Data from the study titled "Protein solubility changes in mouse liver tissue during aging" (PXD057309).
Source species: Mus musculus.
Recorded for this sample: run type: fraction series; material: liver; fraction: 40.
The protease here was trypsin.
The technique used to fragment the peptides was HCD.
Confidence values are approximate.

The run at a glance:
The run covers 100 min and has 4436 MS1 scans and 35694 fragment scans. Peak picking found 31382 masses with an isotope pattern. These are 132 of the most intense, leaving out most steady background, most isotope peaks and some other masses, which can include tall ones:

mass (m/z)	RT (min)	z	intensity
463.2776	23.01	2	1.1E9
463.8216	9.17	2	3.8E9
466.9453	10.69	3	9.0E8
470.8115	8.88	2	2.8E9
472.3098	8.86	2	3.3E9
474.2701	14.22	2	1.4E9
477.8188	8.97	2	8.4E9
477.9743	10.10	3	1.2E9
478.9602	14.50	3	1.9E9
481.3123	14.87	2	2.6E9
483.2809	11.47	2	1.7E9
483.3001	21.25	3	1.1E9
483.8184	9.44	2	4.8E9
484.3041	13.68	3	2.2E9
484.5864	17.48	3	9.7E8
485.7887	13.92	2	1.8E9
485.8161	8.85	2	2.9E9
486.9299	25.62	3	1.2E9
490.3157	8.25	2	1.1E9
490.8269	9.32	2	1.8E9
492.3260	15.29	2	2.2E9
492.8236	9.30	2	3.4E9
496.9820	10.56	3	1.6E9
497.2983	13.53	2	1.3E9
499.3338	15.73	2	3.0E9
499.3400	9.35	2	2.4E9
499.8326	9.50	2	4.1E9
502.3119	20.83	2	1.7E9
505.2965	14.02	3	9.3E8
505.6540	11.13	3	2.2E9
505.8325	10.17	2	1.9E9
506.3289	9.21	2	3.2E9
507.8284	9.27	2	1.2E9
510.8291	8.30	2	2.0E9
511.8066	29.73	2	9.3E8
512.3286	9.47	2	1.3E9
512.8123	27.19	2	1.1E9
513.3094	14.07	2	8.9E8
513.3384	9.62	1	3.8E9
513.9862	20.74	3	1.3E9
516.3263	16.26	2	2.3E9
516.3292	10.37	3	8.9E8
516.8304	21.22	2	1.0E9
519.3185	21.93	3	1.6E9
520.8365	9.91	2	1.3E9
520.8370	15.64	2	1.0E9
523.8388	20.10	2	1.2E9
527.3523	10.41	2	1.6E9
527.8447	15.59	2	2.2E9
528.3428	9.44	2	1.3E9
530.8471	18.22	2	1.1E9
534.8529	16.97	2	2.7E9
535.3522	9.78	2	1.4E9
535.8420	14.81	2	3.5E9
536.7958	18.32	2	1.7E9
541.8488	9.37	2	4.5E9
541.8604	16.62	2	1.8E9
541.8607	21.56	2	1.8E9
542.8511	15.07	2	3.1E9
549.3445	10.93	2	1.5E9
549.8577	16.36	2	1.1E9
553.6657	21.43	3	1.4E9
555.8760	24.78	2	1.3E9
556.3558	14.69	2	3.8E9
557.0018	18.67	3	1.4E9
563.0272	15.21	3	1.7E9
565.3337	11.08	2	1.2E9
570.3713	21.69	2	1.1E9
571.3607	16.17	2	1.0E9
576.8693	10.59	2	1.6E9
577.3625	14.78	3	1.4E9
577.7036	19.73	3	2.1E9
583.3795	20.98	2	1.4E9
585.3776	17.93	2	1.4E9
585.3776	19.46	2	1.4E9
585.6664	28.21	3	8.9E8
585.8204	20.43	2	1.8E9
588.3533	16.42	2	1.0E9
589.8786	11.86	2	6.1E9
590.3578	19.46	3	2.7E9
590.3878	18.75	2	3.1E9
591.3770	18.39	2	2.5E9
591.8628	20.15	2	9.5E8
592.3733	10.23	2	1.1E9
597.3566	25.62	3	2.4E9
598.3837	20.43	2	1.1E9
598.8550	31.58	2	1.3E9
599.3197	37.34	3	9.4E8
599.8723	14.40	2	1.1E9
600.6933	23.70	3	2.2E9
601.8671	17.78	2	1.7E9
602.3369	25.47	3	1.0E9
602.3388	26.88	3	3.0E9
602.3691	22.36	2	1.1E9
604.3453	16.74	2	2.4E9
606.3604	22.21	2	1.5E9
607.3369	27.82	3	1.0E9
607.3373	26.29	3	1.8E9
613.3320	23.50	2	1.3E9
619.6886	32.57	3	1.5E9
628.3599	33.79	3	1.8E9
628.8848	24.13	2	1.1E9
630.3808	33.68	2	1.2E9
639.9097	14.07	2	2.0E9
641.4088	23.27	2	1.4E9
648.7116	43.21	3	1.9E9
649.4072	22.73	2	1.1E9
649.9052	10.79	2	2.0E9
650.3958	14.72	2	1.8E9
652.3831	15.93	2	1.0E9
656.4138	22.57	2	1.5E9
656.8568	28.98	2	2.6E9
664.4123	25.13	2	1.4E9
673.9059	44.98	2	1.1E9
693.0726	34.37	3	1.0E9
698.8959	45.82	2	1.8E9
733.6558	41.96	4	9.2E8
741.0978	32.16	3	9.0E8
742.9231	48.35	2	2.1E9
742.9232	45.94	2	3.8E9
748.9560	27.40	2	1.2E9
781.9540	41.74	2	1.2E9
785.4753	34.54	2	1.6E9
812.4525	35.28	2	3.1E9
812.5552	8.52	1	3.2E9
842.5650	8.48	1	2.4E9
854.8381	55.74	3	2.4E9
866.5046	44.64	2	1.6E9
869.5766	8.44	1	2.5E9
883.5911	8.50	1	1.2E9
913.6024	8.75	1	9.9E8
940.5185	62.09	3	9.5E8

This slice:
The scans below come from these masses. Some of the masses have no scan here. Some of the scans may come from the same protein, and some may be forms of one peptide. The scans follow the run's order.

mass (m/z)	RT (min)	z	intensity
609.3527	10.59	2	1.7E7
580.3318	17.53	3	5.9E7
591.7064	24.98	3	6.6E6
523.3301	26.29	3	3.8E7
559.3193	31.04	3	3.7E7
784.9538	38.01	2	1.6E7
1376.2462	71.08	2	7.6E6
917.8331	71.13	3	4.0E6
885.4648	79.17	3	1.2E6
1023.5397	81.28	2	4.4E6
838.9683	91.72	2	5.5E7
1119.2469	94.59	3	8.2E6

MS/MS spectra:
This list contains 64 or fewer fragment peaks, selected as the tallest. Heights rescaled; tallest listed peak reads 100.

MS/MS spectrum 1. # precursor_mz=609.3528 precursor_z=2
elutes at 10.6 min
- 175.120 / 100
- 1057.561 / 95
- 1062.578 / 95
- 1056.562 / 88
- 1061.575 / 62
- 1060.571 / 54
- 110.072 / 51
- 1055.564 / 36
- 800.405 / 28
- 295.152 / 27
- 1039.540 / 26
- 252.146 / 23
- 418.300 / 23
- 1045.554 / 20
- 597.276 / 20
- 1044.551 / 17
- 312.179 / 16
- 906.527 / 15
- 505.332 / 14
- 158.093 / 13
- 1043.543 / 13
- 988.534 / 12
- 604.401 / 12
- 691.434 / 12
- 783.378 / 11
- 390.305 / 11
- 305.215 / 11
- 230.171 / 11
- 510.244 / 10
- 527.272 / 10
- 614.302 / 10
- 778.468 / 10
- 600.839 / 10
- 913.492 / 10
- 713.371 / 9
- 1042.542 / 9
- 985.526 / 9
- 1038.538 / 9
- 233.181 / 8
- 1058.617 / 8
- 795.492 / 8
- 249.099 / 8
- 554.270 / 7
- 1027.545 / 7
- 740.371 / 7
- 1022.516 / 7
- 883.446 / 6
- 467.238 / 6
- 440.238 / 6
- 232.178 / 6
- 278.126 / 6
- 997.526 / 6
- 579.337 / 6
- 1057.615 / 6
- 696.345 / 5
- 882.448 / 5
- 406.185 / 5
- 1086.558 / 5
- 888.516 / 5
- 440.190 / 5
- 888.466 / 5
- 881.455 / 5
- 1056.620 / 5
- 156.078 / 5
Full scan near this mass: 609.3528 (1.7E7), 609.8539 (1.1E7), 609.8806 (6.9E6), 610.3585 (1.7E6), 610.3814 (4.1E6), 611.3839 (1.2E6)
Candidate: (tmtpro)-LSVSSQHR
Match confidence: 0.99
From: N-acetyltransferase 8B (Nat8b-ps, E0CYC6) (or a close relative)
Peaks accounted for:
y1: 175.12
immonium H: 110.07
y7: 800.41
y2-NH3: 295.15
b1: 418.30
y5-NH3: 597.28
y2: 312.18
b6: 906.53
b2: 505.33
y1-NH3: 158.09
b3: 604.40
b4: 691.43
y7-NH3: 783.38
a1: 390.31
whole tag: 305.22
y4-NH3: 510.24
y4: 527.27
y5: 614.30
b5: 778.47
parent-NH3++: 600.84
y6: 713.37
y3: 440.24
y6-NH3: 696.35
b6-H2O: 888.52
internal-SSQH: 440.19

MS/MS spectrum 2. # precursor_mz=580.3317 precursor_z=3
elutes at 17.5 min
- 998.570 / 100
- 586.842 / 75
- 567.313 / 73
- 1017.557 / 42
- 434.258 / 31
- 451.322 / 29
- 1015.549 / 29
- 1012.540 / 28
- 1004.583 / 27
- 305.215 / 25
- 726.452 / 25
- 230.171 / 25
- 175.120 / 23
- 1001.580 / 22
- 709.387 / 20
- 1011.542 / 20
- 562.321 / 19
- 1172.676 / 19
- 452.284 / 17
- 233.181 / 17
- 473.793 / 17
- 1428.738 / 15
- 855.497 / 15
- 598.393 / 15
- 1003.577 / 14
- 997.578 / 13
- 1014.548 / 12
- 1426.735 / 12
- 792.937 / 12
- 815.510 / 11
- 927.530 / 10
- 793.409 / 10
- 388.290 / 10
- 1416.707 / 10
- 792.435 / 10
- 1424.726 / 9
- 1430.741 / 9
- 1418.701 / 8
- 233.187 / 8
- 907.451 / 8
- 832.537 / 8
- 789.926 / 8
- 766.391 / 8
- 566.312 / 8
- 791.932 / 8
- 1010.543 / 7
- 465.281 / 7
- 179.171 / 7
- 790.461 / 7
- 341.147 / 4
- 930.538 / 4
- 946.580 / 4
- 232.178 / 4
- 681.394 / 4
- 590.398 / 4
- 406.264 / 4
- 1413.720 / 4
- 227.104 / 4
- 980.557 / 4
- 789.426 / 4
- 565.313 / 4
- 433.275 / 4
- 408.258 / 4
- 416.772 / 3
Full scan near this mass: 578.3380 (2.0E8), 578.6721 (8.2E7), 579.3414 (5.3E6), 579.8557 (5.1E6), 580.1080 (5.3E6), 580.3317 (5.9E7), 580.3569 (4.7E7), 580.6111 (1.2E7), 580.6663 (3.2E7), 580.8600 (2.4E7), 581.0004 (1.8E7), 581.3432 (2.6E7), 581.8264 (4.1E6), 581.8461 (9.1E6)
Candidate: (tmtpro)-FDPENPQK(tmtpro)R
Match confidence: 0.99
From: Cytochrome P450 CYP4F16 (Cyp4f16, Q99N17)
Peaks accounted for:
internal-PENPQK(tmtpro): 998.57
y7++: 586.84
b2: 567.31
whole tag: 305.22
y1: 175.12
y7: 1172.68
b1: 452.28
y5++: 473.79
y4-NH3: 815.51
b4: 793.41
b5: 907.45
y4: 832.54
y5-NH3++: 465.28
internal-PEN: 341.15
y5: 946.58
y2-NH3: 590.40
y4-NH3++: 408.26
y4++: 416.77

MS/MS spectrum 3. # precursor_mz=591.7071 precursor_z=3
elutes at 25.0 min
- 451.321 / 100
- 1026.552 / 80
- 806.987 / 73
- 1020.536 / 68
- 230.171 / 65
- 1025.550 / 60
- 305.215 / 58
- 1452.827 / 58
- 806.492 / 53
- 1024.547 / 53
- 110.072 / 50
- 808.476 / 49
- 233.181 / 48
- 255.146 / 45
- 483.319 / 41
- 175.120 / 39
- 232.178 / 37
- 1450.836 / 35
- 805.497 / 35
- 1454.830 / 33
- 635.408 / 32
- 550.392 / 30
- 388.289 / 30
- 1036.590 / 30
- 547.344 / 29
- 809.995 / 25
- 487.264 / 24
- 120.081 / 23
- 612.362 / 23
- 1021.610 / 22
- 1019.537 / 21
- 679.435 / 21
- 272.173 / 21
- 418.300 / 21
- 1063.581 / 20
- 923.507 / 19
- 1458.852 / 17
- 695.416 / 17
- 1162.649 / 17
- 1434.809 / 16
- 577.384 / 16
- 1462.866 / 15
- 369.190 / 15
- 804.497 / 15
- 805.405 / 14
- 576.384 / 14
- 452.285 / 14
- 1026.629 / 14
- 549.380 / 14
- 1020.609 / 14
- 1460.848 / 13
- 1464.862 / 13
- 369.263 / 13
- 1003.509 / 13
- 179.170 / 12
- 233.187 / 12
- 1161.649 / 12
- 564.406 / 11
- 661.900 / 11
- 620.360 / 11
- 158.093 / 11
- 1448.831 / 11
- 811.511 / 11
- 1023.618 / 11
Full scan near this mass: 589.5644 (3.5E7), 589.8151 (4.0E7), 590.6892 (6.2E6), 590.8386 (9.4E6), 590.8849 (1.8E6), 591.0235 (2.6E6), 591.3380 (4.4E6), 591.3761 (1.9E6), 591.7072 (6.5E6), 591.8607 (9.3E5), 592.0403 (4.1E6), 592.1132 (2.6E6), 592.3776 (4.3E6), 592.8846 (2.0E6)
Candidate: (tmtpro)-K(tmtpro)LDEEVK(tmtpro)
Match confidence: 0.99
From: Cingulin (Cgn, P59242) (or a close relative)
Peaks accounted for:
y1: 451.32
whole tag: 305.22
y4: 808.48
b3++: 483.32
y2: 550.39
y6: 1036.59
b5++: 612.36
y3: 679.44
y5: 923.51
b1++: 369.26
b6++: 661.90

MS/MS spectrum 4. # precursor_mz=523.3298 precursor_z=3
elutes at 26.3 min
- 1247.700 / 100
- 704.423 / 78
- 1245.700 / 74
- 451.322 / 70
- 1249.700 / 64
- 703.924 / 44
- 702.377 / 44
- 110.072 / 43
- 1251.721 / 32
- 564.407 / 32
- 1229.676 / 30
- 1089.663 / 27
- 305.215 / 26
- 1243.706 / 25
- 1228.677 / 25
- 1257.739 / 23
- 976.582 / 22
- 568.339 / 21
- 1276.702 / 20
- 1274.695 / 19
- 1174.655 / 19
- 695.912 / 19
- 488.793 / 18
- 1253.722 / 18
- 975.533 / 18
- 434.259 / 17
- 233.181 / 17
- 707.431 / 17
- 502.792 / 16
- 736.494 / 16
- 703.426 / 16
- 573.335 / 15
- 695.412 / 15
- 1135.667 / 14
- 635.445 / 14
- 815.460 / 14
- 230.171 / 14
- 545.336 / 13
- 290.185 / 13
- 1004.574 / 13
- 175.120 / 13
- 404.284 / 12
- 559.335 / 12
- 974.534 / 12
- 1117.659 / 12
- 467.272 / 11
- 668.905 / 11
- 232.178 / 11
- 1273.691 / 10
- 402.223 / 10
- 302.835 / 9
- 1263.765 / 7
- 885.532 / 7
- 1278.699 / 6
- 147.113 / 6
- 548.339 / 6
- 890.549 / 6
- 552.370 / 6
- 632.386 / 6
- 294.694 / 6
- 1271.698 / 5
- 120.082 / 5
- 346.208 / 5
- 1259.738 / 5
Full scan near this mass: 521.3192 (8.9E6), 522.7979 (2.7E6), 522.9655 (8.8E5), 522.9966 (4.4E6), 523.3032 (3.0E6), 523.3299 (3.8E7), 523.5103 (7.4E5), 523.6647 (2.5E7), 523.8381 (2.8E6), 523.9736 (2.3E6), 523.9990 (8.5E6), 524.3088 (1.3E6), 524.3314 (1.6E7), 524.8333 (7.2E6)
Candidate: (tmtpro)-ERELTALK(tmtpro)
Match confidence: 0.98
From: Cingulin (Cgn, P59242) (or a close relative)
Peaks accounted for:
y1: 451.32
b3-NH3: 702.38
y2: 564.41
a7: 1089.66
whole tag: 305.22
a6: 976.58
b1: 434.26
b6++: 502.79
y4: 736.49
b2-NH3: 573.34
y3: 635.45
b4-NH3: 815.46
b6: 1004.57
b7++: 559.34
b7: 1117.66
b5++: 467.27

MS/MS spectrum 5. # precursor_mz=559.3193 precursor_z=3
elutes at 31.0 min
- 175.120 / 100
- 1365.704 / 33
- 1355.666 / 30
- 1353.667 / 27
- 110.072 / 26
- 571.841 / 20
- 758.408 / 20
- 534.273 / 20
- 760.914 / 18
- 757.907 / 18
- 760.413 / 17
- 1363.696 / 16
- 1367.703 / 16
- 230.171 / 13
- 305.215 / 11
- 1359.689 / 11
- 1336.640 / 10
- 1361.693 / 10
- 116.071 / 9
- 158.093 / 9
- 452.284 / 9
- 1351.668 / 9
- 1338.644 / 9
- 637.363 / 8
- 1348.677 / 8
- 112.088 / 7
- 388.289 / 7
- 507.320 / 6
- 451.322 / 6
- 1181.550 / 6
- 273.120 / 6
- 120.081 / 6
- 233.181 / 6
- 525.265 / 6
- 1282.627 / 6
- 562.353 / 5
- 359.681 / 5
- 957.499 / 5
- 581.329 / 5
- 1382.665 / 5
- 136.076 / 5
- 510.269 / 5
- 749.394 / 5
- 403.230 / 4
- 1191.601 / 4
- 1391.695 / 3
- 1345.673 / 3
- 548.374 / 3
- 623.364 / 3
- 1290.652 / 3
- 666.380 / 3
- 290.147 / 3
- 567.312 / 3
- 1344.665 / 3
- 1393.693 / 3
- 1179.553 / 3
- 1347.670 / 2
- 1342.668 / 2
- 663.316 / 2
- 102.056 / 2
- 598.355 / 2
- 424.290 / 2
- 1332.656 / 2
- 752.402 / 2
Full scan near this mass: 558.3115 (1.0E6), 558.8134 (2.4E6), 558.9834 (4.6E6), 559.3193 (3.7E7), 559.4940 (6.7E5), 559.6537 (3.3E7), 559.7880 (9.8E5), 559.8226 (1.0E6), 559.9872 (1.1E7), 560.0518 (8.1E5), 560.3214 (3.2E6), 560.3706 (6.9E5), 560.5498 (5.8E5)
Candidate: (tmtpro)-FEK(tmtpro)EMIDR
Match confidence: 0.99
From: 2,4-dienoyl-CoA reductase [(3E)-enoyl-CoA-producing], mitochondrial (Decr1, Q9CQ62)
Peaks accounted for:
y1: 175.12
b4++: 571.84
y4: 534.27
whole tag: 305.22
y1-NH3: 158.09
b1: 452.28
b5++: 637.36
immonium R-NH3: 112.09
b3++: 507.32
y2-NH3: 273.12
immonium F: 120.08
b2: 581.33
y3: 403.23
y2: 290.15
y5: 663.32
immonium E: 102.06
a1: 424.29

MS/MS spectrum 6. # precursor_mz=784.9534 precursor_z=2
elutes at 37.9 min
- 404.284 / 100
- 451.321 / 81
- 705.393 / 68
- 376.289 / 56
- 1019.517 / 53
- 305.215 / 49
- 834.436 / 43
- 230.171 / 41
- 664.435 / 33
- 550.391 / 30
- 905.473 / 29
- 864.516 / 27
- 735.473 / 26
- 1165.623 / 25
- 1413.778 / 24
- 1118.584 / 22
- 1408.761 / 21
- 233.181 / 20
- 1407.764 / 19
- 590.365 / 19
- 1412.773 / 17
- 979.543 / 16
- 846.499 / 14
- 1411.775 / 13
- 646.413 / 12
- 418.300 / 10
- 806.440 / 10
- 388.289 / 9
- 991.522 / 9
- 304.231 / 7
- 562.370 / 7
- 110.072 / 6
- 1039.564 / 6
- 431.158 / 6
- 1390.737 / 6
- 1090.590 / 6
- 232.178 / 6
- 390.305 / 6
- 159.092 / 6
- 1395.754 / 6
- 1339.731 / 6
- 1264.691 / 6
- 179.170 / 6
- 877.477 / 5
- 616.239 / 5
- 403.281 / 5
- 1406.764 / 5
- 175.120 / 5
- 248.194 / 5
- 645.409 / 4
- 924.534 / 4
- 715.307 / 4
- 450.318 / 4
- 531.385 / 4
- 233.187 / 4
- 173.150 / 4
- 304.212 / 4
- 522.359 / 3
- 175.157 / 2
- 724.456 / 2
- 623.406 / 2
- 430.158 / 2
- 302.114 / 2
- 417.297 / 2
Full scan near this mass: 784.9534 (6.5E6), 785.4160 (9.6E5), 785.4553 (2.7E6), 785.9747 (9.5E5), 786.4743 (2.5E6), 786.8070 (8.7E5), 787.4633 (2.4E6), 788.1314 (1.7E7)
Candidate: (tmtpro)-VWDEANVK(tmtpro)
Match confidence: 0.99
From: Serine dehydratase-like (Sdsl, Q8R238)
Peaks accounted for:
b1: 404.28
y1: 451.32
b3: 705.39
a1: 376.29
b6: 1019.52
whole tag: 305.22
b4: 834.44
y3: 664.44
y2: 550.39
b5: 905.47
y5: 864.52
y4: 735.47
y7: 1165.62
b7: 1118.58
b2: 590.37
y6: 979.54
y5-H2O: 846.50
a4: 806.44
a6: 991.52
a2: 562.37
internal-WDE: 431.16
a7: 1090.59
immonium W: 159.09
a5: 877.48
internal-DEAN: 430.16
internal-WD: 302.11
Further peaks fit a co-eluting peptide: (tmtpro)-LIDAETTAK(tmtpro) (2+, m/z 785.47): y2 522.36, b2 531.39, y3 623.41, b3 646.41, y4 724.46, y6 924.53, y7 1039.56

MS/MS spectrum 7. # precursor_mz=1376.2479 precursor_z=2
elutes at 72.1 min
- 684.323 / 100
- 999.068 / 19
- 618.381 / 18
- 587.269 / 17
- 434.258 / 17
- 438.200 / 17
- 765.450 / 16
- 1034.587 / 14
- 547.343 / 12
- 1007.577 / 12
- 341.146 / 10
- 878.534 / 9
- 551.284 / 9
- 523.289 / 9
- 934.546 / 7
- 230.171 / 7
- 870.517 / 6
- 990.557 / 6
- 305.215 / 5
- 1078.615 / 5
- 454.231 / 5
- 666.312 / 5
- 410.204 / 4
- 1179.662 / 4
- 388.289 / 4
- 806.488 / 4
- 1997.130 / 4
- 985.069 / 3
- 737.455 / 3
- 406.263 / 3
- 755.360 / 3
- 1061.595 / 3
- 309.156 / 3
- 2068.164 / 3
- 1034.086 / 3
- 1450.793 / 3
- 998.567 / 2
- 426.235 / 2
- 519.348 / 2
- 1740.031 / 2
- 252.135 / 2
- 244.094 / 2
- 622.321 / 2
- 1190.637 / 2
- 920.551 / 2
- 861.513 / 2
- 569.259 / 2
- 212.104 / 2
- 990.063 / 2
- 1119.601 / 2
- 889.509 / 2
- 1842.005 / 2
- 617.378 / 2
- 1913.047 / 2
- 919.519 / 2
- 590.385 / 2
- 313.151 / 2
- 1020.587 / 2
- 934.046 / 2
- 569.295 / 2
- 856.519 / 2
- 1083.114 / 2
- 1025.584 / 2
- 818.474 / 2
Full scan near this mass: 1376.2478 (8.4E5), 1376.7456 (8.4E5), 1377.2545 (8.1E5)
Candidate: (tmtpro)-ELAFLEATK(tmtpro)QQEAPPGGEID
Match confidence: 0.99
From: Ethanolamine-phosphate cytidylyltransferase (Pcyt2, Q922E4)
Peaks accounted for:
y7: 684.32
b12++: 999.07
b3: 618.38
y6: 587.27
b1: 434.26
internal-PPGGE: 438.20
b4: 765.45
b13++: 1034.59
b2: 547.34
b6: 1007.58
internal-PGGE: 341.15
b5: 878.53
internal-PPGGEI: 551.28
b11++: 934.55
b10++: 870.52
b12-NH3++: 990.56
whole tag: 305.22
b7: 1078.62
internal-PGGEI: 454.23
y7-H2O: 666.31
b8: 1179.66
b12: 1997.13
a4: 737.46
a1: 406.26
y8: 755.36
internal-PPGG: 309.16
b13: 2068.16
a2: 519.35
b10: 1740.03
internal-PPG: 252.14
internal-GGE: 244.09
b10-H2O++: 861.51
y6-H2O: 569.26
internal-PGG: 212.10
b12-H2O++: 990.06
a3: 590.39
b14++: 1083.11
b13-H2O++: 1025.58
internal-K(tmtpro)QQE: 818.47

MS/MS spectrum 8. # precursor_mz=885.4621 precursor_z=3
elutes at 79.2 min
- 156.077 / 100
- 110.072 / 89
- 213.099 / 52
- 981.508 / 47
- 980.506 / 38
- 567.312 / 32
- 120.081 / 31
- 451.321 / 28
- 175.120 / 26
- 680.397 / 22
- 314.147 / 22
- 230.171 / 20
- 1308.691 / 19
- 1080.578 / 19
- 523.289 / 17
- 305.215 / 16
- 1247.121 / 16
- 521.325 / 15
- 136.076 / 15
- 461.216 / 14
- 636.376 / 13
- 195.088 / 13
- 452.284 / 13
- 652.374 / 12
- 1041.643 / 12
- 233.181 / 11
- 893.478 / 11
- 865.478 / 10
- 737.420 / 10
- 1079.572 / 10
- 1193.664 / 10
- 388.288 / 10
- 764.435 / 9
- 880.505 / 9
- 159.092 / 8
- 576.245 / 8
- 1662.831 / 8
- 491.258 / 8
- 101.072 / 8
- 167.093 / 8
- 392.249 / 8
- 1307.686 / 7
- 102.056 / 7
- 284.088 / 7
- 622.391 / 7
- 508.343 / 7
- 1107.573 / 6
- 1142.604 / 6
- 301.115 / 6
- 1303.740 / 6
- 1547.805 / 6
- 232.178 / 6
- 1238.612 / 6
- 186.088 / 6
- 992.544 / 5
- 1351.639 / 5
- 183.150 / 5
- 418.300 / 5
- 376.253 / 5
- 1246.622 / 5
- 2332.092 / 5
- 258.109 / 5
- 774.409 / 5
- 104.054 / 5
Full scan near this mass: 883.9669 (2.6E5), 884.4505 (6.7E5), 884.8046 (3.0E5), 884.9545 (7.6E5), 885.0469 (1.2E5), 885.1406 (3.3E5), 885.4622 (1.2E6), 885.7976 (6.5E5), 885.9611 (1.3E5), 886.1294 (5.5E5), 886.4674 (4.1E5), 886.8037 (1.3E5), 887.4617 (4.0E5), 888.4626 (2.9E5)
Candidate: (tmtpro)-SMIQEVDEDFDSK(tmtpro)LSFR
Match confidence: 0.99
From: EF-hand domain-containing protein D2 (Efhd2, Q9D8Y0)
Peaks accounted for:
immonium F: 120.08
y1: 175.12
b2: 523.29
whole tag: 305.22
y6++: 521.33
b3: 636.38
y8++: 652.37
y6: 1041.64
b5: 893.48
a5: 865.48
a7: 1079.57
b4: 764.44
y11: 1662.83
immonium Q: 101.07
b1: 392.25
immonium E: 102.06
b7: 1107.57
y8: 1303.74
y10: 1547.81
b6: 992.54
b9: 1351.64
y10++: 774.41
immonium M: 104.05

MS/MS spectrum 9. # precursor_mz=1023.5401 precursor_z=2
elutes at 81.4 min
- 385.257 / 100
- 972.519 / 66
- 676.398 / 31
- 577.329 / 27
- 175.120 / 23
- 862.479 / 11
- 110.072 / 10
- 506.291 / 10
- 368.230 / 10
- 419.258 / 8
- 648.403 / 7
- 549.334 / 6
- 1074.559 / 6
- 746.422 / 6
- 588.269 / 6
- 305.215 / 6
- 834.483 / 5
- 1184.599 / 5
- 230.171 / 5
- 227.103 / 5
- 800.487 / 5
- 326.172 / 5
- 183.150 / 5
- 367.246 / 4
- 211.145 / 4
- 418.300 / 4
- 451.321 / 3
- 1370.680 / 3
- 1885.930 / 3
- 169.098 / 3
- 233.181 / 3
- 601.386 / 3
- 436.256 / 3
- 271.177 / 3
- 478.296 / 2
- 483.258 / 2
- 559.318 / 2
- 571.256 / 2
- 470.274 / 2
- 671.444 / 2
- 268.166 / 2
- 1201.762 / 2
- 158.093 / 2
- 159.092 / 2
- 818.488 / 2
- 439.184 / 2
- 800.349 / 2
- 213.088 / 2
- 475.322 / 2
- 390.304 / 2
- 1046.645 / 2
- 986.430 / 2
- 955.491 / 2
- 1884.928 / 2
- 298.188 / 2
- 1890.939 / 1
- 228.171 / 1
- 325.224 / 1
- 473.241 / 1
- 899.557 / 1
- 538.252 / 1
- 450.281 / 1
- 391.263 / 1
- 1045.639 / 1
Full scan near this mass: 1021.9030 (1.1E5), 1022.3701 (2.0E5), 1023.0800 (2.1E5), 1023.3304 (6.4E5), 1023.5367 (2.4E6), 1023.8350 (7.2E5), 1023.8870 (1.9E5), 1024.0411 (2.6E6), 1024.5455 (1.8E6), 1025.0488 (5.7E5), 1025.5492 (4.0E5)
Candidate: (tmtpro)-NSAVWPDPEVFDPLR
Match confidence: 0.99
From: Cytochrome P450 4B1 (Cyp4b1, Q64462)
Peaks accounted for:
y3: 385.26
y8: 972.52
b4: 676.40
b3: 577.33
y1: 175.12
b5: 862.48
b2: 506.29
y3-NH3: 368.23
b1: 419.26
a4: 648.40
a3: 549.33
b7: 1074.56
y6: 746.42
internal-PEVFD: 588.27
whole tag: 305.22
a5: 834.48
y10: 1184.60
internal-PE: 227.10
internal-PEV: 326.17
internal-PL-CO: 183.15
y3-H2O: 367.25
internal-PL: 211.15
y11: 1370.68
y2-NH3: 271.18
a2: 478.30
y4-NH3: 483.26
b3-H2O: 559.32
y1-NH3: 158.09
immonium W: 159.09
internal-PDPE: 439.18
internal-PD: 213.09
y8-NH3: 955.49
internal-PEVF: 473.24
internal-PDPEV: 538.25
a1: 391.26

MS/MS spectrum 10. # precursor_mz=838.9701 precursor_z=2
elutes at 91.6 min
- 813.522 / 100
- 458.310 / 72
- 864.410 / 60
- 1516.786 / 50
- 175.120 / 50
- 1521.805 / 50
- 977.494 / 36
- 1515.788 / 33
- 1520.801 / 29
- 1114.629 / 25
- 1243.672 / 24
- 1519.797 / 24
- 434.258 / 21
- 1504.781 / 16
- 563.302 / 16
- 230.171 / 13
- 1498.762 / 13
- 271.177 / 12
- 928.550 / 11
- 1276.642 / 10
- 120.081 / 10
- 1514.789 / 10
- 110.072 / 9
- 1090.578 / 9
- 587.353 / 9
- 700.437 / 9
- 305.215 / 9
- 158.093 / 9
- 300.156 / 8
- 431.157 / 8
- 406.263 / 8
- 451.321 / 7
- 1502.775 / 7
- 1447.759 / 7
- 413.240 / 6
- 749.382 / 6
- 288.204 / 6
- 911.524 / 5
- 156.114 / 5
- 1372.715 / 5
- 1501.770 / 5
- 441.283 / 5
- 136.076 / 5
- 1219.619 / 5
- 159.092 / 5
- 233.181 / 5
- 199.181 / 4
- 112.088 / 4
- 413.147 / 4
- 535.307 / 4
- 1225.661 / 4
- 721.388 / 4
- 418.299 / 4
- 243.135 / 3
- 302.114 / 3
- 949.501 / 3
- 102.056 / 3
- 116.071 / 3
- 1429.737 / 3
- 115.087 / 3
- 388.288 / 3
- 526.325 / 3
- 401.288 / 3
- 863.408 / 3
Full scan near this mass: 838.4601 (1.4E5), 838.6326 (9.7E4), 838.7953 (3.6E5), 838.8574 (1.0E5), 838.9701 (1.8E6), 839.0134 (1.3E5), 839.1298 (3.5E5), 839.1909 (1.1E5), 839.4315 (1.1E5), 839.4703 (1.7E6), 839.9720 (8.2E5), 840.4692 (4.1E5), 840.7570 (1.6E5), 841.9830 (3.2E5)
Candidate: (tmtpro)-EEWDIIEGLIR
Match confidence: 0.99
From: 2,4-dienoyl-CoA reductase [(3E)-enoyl-CoA-producing], mitochondrial (Decr1, Q9CQ62)
Peaks accounted for:
y7: 813.52
y4: 458.31
b4: 864.41
y1: 175.12
b5: 977.49
y9: 1114.63
y10: 1243.67
b1: 434.26
b2: 563.30
y2-NH3: 271.18
y8: 928.55
b8: 1276.64
b6: 1090.58
y5: 587.35
y6: 700.44
whole tag: 305.22
y1-NH3: 158.09
internal-IEG: 300.16
internal-EWD: 431.16
a1: 406.26
internal-IIEG: 413.24
b3: 749.38
y2: 288.20
y8-NH3: 911.52
y4-NH3: 441.28
b7: 1219.62
immonium W: 159.09
immonium R-NH3: 112.09
internal-EWD-H2O: 413.15
a2: 535.31
y10-H2O: 1225.66
a3: 721.39
internal-IE: 243.14
internal-WD: 302.11
a5: 949.50
immonium E: 102.06
y3: 401.29

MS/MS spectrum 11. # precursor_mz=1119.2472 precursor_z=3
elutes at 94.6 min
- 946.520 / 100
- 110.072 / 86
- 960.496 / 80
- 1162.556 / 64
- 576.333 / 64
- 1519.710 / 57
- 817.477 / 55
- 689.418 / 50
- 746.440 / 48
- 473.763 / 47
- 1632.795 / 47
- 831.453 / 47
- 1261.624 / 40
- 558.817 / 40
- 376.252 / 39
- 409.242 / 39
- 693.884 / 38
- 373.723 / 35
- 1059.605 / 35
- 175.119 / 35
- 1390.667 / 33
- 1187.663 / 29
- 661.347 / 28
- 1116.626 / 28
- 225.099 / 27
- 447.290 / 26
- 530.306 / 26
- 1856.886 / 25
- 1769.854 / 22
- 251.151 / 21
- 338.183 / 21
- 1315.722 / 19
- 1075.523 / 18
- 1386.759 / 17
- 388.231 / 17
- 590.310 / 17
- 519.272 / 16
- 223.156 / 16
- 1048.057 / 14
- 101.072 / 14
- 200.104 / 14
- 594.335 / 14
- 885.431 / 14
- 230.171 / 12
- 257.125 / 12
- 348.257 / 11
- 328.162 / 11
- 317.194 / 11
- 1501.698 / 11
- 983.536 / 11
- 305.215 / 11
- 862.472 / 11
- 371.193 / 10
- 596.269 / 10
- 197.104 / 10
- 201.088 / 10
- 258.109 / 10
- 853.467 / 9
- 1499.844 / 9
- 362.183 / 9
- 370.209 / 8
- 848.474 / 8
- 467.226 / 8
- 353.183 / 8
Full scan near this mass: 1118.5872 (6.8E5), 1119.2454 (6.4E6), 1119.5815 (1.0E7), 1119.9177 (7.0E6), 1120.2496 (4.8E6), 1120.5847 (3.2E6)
Candidate: (tmtpro)-AAELGAELGAQAISHLEEVSDEGIAAMAAAR
Match confidence: 0.99
From: Probable imidazolonepropionase (Amdhd1, Q9DBA8)
Peaks accounted for:
b7: 946.52
immonium H: 110.07
y10: 960.50
y12: 1162.56
b3: 576.33
y15: 1519.71
b6: 817.48
b4: 689.42
b5: 746.44
y16: 1632.80
y9: 831.45
y13: 1261.62
b1: 376.25
b8: 1059.61
y1: 175.12
y14: 1390.67
b10: 1187.66
y7: 661.35
b9: 1116.63
internal-SH: 225.10
b2: 447.29
y18: 1856.89
y17: 1769.85
internal-HL: 251.15
internal-ISH: 338.18
b11: 1315.72
y11: 1075.52
b12: 1386.76
y4: 388.23
y6: 590.31
y5: 519.27
internal-HL-CO: 223.16
b18++: 1048.06
immonium Q: 101.07
internal-AQ: 200.10
y17++: 885.43
internal-GAQ: 257.13
a1: 348.26
internal-GAQA: 328.16
y3: 317.19
y15-H2O: 1501.70
b17++: 983.54
whole tag: 305.22
b15++: 862.47
internal-AELG: 371.19
internal-SH-CO: 197.10
internal-AE: 201.09
internal-GAE: 258.11
b15-H2O++: 853.47
b13: 1499.84
internal-LGAQ: 370.21
internal-SHLE: 467.23

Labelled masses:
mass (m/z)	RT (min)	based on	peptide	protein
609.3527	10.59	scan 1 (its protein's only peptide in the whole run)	(tmtpro)-LSVSSQHR	Nat8b-ps (or a close relative) (rests on one peptide)
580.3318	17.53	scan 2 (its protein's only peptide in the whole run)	(tmtpro)-FDPENPQK(tmtpro)R	Cyp4f16 (rests on one peptide)
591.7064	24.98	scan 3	(tmtpro)-K(tmtpro)LDEEVK(tmtpro)	Cgn (or a close relative)
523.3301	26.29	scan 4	(tmtpro)-ERELTALK(tmtpro)	Cgn (or a close relative)
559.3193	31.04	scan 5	(tmtpro)-FEK(tmtpro)EMIDR	Decr1
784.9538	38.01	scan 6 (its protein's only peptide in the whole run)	(tmtpro)-VWDEANVK(tmtpro)	Sdsl (rests on one peptide)
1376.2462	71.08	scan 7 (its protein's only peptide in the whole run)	(tmtpro)-ELAFLEATK(tmtpro)QQEAPPGGEID	Pcyt2 (rests on one peptide)
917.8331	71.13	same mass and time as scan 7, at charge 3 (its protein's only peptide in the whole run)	(tmtpro)-ELAFLEATK(tmtpro)QQEAPPGGEID	Pcyt2 (rests on one peptide)
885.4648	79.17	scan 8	(tmtpro)-SMIQEVDEDFDSK(tmtpro)LSFR	Efhd2
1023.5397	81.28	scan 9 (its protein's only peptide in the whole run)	(tmtpro)-NSAVWPDPEVFDPLR	Cyp4b1 (rests on one peptide)
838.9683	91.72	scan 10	(tmtpro)-EEWDIIEGLIR	Decr1
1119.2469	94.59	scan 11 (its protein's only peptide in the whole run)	(tmtpro)-AAELGAELGAQAISHLEEVSDEGIAAMAAAR	Amdhd1 (rests on one peptide)

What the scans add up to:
- Scans 3 and 4: 2 peptides of Cingulin (Cgn, P59242). These scans cover residues 362-368 and 482-489 of its 1191 residues. Each could also come from a close relative.
- Scans 5 and 10: 2 peptides of 2,4-dienoyl-CoA reductase [(3E)-enoyl-CoA-producing], mitochondrial (Decr1, Q9CQ62). These scans cover residues 258-265 and 320-330 of its 335 residues.